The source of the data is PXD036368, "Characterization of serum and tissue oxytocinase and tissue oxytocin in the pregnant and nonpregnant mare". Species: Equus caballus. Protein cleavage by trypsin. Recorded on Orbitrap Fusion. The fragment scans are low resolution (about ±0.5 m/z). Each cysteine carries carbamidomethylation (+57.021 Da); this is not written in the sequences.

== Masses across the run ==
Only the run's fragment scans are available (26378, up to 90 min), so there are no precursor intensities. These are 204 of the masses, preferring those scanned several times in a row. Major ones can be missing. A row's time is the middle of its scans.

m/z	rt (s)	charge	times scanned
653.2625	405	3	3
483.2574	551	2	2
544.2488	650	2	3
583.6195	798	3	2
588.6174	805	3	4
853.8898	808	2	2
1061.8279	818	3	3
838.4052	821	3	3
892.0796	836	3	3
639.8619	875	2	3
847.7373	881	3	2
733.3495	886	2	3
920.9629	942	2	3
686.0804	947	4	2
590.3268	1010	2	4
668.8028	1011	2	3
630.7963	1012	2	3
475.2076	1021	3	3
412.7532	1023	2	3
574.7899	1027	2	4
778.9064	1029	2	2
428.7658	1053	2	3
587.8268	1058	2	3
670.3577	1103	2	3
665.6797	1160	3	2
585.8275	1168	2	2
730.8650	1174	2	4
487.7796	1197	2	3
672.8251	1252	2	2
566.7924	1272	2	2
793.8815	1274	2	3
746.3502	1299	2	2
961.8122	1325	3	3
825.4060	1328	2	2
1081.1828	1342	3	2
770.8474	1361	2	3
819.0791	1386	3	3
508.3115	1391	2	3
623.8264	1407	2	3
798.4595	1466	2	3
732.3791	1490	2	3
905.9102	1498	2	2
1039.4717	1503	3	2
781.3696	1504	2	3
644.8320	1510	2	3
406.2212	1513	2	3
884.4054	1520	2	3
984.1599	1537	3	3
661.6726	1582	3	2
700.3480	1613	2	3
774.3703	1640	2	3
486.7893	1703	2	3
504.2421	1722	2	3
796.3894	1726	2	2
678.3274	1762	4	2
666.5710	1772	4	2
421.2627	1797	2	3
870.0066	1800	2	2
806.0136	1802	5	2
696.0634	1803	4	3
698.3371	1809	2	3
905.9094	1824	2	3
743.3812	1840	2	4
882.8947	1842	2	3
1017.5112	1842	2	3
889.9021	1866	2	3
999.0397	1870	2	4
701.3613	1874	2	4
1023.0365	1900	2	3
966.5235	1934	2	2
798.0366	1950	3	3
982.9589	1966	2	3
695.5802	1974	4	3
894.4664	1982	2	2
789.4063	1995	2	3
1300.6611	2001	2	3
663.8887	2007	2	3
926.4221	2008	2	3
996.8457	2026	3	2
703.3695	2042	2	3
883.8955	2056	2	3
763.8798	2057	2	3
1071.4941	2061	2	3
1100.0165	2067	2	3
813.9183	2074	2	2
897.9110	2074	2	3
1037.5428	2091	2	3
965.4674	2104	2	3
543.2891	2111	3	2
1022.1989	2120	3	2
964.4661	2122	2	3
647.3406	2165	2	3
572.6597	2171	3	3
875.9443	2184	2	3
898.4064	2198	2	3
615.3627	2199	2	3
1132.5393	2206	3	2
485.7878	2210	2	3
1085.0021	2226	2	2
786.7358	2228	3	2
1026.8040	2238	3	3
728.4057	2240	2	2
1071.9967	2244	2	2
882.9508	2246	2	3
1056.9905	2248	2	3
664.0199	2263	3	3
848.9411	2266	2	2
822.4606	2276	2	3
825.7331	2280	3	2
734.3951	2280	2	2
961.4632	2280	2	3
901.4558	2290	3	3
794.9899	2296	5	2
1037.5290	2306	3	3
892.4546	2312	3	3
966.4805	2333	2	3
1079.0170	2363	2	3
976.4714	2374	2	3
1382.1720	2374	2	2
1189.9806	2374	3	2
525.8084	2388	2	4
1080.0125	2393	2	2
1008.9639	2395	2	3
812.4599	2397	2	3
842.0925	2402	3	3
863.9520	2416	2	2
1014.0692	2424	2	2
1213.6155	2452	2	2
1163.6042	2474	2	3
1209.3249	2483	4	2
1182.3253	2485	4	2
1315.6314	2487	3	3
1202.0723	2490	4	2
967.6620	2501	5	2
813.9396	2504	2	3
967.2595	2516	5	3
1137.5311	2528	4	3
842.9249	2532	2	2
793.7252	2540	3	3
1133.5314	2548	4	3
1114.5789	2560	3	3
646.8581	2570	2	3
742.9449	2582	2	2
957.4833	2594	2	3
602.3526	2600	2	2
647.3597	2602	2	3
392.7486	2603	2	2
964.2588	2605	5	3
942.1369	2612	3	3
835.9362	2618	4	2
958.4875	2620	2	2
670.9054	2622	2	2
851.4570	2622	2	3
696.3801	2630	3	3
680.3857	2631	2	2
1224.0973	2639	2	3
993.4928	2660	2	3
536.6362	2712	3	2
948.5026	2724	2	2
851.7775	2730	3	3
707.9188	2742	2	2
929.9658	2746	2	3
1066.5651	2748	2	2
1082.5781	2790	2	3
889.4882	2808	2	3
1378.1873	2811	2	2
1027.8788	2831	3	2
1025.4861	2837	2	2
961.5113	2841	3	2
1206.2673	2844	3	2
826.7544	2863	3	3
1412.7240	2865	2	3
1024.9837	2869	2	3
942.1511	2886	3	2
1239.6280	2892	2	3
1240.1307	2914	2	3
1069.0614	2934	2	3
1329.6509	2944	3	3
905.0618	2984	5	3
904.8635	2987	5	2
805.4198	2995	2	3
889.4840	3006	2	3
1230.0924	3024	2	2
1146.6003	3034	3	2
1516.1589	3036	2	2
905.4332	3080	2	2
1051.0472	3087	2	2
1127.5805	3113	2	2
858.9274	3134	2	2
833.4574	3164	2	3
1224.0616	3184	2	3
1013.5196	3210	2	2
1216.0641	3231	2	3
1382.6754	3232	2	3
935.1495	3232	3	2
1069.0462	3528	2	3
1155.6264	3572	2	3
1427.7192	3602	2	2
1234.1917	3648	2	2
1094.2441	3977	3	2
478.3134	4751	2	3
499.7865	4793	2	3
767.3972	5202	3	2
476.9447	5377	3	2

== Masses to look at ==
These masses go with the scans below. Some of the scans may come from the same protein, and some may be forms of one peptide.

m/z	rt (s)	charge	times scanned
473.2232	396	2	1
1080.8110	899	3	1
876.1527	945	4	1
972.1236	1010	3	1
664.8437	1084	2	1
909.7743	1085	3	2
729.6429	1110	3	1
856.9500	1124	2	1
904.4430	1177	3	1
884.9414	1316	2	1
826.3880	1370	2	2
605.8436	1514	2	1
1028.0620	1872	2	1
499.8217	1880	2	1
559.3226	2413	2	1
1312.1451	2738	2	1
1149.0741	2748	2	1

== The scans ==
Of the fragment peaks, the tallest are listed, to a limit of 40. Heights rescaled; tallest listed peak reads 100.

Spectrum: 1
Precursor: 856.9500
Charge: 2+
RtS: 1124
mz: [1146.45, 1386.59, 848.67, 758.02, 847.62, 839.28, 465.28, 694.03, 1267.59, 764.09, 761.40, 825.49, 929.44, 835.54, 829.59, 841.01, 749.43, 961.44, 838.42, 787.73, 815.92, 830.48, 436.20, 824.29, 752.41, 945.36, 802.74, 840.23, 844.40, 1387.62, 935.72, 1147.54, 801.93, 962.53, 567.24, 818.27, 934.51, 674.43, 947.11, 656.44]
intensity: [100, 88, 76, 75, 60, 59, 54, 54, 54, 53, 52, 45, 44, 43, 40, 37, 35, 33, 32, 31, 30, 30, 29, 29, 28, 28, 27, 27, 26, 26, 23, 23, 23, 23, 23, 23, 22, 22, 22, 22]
Putative peptide: VVQPTQVTVSGNVDNR
Est. probability: 0.90
Not ruled out: none in contention
What each peak is: {"674.43": "y(6)", "761.40": "y(7)", "961.44": "y(9)", "1386.59": "y(13)", "694.03": "y(13)(2+)", "758.02": "y(14)(2+)", "752.41": "b(7)", "835.54": "b(8)-H2O", "934.51": "b(9)-H2O", "847.62": "prec-H2O(2+)", "962.53": "y(9)+i", "1387.62": "y(13)+i"}

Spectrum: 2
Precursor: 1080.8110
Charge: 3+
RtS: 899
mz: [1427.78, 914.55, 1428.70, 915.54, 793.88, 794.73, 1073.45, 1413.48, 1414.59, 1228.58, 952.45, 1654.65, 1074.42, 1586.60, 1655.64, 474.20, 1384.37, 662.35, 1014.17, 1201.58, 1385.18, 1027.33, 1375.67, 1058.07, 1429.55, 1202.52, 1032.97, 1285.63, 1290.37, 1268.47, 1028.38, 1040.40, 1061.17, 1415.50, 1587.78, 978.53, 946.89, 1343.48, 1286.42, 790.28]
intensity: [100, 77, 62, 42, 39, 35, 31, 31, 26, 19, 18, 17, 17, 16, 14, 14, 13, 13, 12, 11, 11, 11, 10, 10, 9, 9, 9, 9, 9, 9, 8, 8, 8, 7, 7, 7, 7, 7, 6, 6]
Putative peptide: not identified

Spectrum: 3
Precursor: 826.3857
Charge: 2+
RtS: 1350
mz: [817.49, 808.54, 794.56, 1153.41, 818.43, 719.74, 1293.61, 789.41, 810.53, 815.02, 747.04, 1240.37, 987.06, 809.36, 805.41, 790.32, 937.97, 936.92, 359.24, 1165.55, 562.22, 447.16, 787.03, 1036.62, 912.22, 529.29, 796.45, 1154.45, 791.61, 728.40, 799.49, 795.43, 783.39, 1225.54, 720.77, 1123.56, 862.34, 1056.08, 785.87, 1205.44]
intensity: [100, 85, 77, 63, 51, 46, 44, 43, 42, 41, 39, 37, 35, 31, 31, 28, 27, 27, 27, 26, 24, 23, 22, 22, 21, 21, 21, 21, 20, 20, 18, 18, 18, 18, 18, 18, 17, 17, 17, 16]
Putative peptide: VNCIEM[Oxidation]VNLDGSQR at M+1
Est. probability: 0.20
Not ruled out: VNCIEM[Oxidation]VN[Deamidated]LDGSQR (0.15)
The extra dalton could be deamidation or an isotope peak.
What each peak is under the best match: {"447.16": "y(4)", "562.22": "y(5)", "789.41": "y(7)", "719.74": "y(12)(2+)", "862.34": "b(7)", "790.32": "y(7)+i"}

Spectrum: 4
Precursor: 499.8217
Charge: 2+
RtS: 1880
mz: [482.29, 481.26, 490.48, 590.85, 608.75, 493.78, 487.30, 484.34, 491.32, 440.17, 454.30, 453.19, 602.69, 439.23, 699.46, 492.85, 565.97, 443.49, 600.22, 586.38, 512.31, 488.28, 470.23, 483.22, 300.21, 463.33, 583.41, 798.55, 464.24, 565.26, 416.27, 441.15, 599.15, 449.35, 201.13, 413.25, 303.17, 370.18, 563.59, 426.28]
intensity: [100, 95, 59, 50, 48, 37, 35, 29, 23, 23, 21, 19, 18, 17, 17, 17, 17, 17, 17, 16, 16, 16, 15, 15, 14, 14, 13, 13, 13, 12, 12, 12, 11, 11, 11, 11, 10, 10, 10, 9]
Putative peptide: SLVLVALQR
Est. probability: 0.99
Not ruled out: none in contention
What each peak is: {"303.17": "y(2)", "416.27": "y(3)", "487.30": "y(4)", "586.38": "y(5)", "699.46": "y(6)", "798.55": "y(7)", "201.13": "b(2)", "300.21": "b(3)", "413.25": "b(4)", "512.31": "b(5)", "583.41": "b(6)", "470.23": "y(4)-NH3", "484.34": "a(5)", "490.48": "prec-H2O(2+)"}

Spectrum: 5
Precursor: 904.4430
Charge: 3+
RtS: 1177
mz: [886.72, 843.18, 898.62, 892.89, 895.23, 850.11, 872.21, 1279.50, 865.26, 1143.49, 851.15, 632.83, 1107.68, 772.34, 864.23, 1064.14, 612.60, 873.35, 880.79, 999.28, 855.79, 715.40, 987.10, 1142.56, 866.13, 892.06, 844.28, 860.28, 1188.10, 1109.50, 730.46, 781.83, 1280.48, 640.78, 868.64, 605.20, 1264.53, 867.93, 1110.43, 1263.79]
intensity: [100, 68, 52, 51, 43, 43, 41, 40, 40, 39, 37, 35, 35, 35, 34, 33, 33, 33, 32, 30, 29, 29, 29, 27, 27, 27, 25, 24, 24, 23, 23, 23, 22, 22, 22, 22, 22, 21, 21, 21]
Putative peptide: QGPSGASGERGPP[Oxidation]GPVGPPGLAGPP[Oxidation]GESGR
Est. probability: 0.20
Not ruled out: QGPSGASGERGPPGPVGPP[Oxidation]GLAGPP[Oxidation]GESGR (0.10)
The doubt is over which residue is modified.
What each peak is under the best match: {"715.40": "y(7)", "772.34": "y(8)", "843.18": "y(9)", "1264.53": "y(14)", "632.83": "y(14)(2+)", "864.23": "y(19)(2+)", "892.89": "y(20)(2+)", "1064.14": "y(23)(2+)", "1107.68": "y(24)(2+)", "1143.49": "y(25)(2+)", "1263.79": "y(28)(2+)", "850.11": "b(19)(2+)", "999.28": "b(23)(2+)", "1188.10": "b(27)-H2O(2+)", "898.62": "prec-H2O(3+)", "844.28": "y(9)+i"}

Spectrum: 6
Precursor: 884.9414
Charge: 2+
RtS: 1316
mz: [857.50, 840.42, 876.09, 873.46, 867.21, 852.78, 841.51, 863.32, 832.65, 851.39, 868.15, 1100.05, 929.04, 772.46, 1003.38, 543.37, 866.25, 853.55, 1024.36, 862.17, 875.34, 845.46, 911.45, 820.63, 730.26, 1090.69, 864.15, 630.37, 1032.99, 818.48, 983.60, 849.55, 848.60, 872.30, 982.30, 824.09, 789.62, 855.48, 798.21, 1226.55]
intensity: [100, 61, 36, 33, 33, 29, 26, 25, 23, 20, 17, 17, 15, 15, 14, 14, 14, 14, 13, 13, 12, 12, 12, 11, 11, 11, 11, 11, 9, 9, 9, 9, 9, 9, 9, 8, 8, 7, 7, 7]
Putative peptide: SSSVGSSSSYPISPAVTR
Est. probability: 0.90
Not ruled out: none in contention
What each peak is: {"543.37": "y(5)", "630.37": "y(6)", "840.42": "y(8)", "1003.38": "y(9)", "1090.69": "y(10)", "798.21": "y(16)(2+)", "1226.55": "b(13)", "876.09": "prec-H2O(2+)"}

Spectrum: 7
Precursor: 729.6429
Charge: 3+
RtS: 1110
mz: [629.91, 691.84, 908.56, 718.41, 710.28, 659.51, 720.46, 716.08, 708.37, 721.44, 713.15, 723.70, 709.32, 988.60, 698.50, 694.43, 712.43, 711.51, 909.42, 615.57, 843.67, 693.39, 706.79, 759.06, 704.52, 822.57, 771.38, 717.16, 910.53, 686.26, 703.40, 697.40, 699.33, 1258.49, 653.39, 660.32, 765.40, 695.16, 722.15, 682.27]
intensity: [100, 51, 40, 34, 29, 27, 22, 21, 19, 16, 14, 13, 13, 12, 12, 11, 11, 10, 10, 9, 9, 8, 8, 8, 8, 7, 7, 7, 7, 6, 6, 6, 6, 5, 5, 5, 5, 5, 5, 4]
Putative peptide: NPCGDNNGGCEQICVLSHR
Est. probability: 0.90
Not ruled out: none in contention
What each peak is: {"771.38": "y(6)", "708.37": "y(12)(2+)", "765.40": "y(13)(2+)", "822.57": "y(14)(2+)", "908.56": "y(16)(2+)", "988.60": "y(17)(2+)", "659.51": "y(17)(3+)", "691.84": "y(18)(3+)", "723.70": "prec-H2O(3+)"}

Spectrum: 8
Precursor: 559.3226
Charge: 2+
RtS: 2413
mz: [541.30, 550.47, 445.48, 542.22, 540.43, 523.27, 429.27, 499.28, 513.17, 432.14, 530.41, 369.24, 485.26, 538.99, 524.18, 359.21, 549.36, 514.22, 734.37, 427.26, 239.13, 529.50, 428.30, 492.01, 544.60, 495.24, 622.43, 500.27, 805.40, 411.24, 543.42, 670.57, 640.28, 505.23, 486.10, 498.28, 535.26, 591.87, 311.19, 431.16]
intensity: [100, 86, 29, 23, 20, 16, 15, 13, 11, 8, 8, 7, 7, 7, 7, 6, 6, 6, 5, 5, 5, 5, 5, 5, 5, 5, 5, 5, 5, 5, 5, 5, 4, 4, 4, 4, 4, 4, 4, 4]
Putative peptide: QALADFLLAR
Est. probability: 0.95
Not ruled out: none in contention
What each peak is: {"359.21": "y(3)", "734.37": "y(6)", "805.40": "y(7)", "499.28": "b(5)", "550.47": "prec-H2O(2+)", "500.27": "b(5)+i"}

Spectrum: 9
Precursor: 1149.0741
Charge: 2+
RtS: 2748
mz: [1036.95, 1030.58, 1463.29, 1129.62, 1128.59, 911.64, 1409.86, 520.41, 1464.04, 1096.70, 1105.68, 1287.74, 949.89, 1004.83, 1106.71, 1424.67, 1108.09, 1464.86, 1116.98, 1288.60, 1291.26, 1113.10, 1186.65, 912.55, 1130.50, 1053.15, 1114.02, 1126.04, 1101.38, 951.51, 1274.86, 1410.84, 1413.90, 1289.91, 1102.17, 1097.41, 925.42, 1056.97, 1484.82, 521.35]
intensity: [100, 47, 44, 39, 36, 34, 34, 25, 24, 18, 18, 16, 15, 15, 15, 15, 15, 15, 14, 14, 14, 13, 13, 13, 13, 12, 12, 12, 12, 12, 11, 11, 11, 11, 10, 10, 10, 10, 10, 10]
Putative peptide: no peptide assigned

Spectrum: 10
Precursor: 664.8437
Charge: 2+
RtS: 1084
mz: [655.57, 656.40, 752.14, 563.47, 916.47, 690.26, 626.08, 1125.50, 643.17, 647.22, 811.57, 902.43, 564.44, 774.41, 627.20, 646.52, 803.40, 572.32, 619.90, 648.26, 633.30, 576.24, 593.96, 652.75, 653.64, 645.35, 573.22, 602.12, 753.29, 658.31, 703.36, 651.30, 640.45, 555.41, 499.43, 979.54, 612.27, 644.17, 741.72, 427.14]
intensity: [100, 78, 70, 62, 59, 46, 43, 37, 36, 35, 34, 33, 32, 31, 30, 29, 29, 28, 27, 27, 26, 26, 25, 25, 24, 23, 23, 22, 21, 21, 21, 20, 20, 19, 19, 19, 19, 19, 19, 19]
Putative peptide: GQQLQAAEEAVGK
Est. probability: 0.90
Not ruled out: none in contention
What each peak is: {"703.36": "y(7)", "774.41": "y(8)", "902.43": "y(9)", "572.32": "y(11)(2+)", "427.14": "b(4)", "555.41": "b(5)", "626.08": "b(6)", "1125.50": "b(11)", "655.57": "prec-H2O(2+)"}

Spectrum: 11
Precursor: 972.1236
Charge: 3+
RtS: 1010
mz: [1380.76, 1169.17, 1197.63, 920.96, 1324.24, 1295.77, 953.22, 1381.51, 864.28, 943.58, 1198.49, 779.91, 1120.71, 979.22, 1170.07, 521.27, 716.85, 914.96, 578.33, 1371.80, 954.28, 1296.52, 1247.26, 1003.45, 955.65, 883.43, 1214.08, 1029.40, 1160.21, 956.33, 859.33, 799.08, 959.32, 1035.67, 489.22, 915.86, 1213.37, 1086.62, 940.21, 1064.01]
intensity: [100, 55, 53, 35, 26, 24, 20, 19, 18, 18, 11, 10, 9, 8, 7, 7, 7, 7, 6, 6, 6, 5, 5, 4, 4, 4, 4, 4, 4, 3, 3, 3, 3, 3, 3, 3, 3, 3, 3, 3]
Putative peptide: GPP[Oxidation]GPVGPP[Oxidation]GLAGPP[Oxidation]GESGREGSP[Oxidation]GAEGSP[Oxidation]GR
Est. probability: 0.70
Not ruled out: none in contention
What each peak is: {"489.22": "y(5)", "859.33": "y(9)", "1003.45": "y(11)", "716.85": "y(15)(2+)", "943.58": "y(20)(2+)", "979.22": "y(21)(2+)", "1035.67": "y(22)(2+)", "1064.01": "y(23)(2+)", "1120.71": "y(24)(2+)", "1169.17": "y(25)(2+)", "779.91": "y(25)(3+)", "1197.63": "y(26)(2+)", "1247.26": "y(27)(2+)", "1295.77": "y(28)(2+)", "864.28": "y(28)(3+)", "1324.24": "y(29)(2+)", "1380.76": "y(30)(2+)", "920.96": "y(30)(3+)", "953.22": "y(31)(3+)", "521.27": "b(6)", "578.33": "b(7)", "1029.40": "b(12)", "1086.62": "b(13)", "1296.52": "b(15)", "1160.21": "y(25)-H2O(2+)", "1371.80": "y(30)-H2O(2+)"}

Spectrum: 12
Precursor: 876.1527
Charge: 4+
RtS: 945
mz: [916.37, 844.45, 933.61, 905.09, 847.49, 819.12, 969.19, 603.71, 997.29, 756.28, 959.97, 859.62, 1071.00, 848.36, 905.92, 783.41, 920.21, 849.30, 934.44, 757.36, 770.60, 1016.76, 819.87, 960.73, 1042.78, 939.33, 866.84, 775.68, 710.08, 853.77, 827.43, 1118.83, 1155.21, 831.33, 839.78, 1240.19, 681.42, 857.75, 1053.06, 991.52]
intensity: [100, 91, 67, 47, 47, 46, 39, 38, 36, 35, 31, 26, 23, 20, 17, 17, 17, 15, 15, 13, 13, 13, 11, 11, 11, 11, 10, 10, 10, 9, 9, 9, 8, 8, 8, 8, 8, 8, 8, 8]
Putative peptide: unidentified

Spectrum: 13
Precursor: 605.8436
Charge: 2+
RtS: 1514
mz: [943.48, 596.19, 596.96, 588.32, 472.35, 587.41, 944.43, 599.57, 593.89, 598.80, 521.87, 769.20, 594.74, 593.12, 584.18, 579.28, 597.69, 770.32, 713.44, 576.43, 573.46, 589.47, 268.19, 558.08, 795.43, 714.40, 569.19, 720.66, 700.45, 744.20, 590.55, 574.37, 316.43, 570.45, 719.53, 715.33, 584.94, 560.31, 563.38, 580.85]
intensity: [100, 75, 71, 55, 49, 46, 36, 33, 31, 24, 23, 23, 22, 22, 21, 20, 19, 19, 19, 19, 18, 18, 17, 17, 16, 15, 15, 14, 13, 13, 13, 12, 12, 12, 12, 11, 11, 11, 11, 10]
Putative peptide: unassigned

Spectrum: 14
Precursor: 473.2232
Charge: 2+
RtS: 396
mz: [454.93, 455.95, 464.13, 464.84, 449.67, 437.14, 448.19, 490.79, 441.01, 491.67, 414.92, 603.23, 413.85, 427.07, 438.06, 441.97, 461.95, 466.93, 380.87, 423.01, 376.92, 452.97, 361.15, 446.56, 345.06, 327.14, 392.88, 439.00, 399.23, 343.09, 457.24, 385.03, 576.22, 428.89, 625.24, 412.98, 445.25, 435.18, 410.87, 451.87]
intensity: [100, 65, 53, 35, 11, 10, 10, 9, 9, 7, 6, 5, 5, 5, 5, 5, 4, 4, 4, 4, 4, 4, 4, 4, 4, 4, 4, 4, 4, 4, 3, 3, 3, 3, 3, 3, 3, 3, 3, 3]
Putative peptide: QGPSGASGER
Est. probability: 0.95
Not ruled out: none in contention
What each peak is: {"361.15": "y(3)", "448.19": "y(4)", "576.22": "y(6)", "625.24": "b(8)-NH3", "464.13": "prec-H2O(2+)"}

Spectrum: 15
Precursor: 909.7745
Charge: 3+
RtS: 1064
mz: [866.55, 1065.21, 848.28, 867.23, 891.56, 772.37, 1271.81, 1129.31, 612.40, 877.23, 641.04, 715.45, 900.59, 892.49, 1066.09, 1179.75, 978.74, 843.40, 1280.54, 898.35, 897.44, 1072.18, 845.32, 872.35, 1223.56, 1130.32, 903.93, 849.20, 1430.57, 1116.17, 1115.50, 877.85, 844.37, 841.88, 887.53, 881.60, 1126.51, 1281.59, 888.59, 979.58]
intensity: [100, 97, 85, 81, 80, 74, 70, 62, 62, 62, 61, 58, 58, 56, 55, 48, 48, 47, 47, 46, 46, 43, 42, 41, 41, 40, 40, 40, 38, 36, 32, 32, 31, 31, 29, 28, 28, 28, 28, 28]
Putative peptide: QGPSGASGERGPP[Oxidation]GPVGPP[Oxidation]GLAGPP[Oxidation]GESGR
Est. probability: 0.30
Not ruled out: none in contention
What each peak is: {"772.37": "y(8)", "843.40": "y(9)", "1126.51": "y(12)", "1223.56": "y(13)", "1280.54": "y(14)", "872.35": "y(19)(2+)", "1072.18": "y(23)(2+)", "1115.50": "y(24)(2+)", "1179.75": "y(26)(2+)", "1271.81": "y(28)(2+)", "848.28": "y(28)(3+)", "867.23": "y(29)(3+)", "978.74": "b(22)(2+)", "903.93": "prec-H2O(3+)", "844.37": "y(9)+i", "1281.59": "y(14)+i"}

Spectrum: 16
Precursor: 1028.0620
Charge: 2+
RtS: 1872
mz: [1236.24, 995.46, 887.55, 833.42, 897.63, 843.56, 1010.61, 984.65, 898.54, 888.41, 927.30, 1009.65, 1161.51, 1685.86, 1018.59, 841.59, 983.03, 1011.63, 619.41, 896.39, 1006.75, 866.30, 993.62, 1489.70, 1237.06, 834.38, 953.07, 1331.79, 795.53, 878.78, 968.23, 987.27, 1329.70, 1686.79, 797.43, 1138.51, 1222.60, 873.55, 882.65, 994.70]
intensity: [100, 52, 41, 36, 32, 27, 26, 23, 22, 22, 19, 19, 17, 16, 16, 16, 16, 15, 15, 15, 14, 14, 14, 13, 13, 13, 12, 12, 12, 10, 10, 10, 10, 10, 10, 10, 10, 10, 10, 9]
Putative peptide: AGVAAPVTQVTQVTLQSTQR
Est. probability: 0.90
Not ruled out: none in contention
What each peak is: {"833.42": "y(7)", "1161.51": "y(10)", "1489.70": "y(13)", "1685.86": "y(15)", "843.56": "y(15)(2+)", "995.46": "b(11)", "1222.60": "b(13)", "834.38": "y(7)+i", "1686.79": "y(15)+i"}

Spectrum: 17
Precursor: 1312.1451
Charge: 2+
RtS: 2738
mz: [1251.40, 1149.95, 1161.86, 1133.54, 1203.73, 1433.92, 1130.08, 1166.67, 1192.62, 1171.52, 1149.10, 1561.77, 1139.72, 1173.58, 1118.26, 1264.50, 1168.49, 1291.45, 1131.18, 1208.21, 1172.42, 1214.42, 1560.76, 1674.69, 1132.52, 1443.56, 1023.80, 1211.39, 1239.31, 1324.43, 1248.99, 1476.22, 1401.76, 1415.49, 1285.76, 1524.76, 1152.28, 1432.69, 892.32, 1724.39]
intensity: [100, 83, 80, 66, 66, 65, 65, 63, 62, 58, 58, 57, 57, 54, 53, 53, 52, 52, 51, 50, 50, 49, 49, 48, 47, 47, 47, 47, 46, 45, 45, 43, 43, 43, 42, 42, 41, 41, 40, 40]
Putative peptide: SQVM[Oxidation]DEATALQLQEGLTSIEEVSK at M+1
Est. probability: 0.15
Not ruled out: DIQMTQTPSSLSASLGDRVTISCR (0.15)
Different peptides fit this precursor.
What each peak is under the best match: {"892.32": "y(8)", "1432.69": "y(13)", "1023.80": "y(19)(2+)", "1560.76": "y(14) or b(14)"}

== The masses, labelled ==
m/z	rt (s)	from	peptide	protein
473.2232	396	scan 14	QGPSGASGER	COL1A1
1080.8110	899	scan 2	not assigned	-
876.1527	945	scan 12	not assigned	-
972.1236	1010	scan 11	GPP[Oxidation]GPVGPP[Oxidation]GLAGPP[Oxidation]GESGREGSP[Oxidation]GAEGSP[Oxidation]GR (uncertain)	COL1A1, if the peptide is right
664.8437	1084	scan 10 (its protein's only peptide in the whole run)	GQQLQAAEEAVGK	FYCO1 (rests on one peptide)
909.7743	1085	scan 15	QGPSGASGERGPP[Oxidation]GPVGPP[Oxidation]GLAGPP[Oxidation]GESGR (only a guess)	COL1A1, if the peptide is right
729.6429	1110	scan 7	NPCGDNNGGCEQICVLSHR	LRP2
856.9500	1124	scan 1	VVQPTQVTVSGNVDNR	LRP2
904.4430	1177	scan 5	QGPSGASGERGPP[Oxidation]GPVGPPGLAGPP[Oxidation]GESGR (only a guess)	COL1A1, if the peptide is right
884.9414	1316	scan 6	SSSVGSSSSYPISPAVTR	PLEC
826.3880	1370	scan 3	VNCIEM[Oxidation]VNLDGSQR at M+1 (only a guess)	LRP2, if the peptide is right
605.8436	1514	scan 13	not assigned	-
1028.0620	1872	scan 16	AGVAAPVTQVTQVTLQSTQR	PLEC
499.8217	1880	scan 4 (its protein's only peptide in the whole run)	SLVLVALQR	IPO4 (rests on one peptide)
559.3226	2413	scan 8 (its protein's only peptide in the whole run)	QALADFLLAR	COG1 (rests on one peptide)
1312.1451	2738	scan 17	SQVM[Oxidation]DEATALQLQEGLTSIEEVSK at M+1 (only a guess)	PLEC, if the peptide is right
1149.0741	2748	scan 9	not assigned	-

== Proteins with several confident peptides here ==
- Scans 1 and 7: 2 peptides of Low-density lipoprotein receptor-related protein 2 (LRP2, F6ZGI6). These scans cover residues 666-684 and 4542-4557 of its 4662 residues. Scan 3 may belong here too.
- Scans 6 and 16: 2 peptides of Plectin (PLEC, A0A9L0RSR0). These scans cover residues 724-743 and 4477-4494 of its 4777 residues. Scan 17 may belong here too.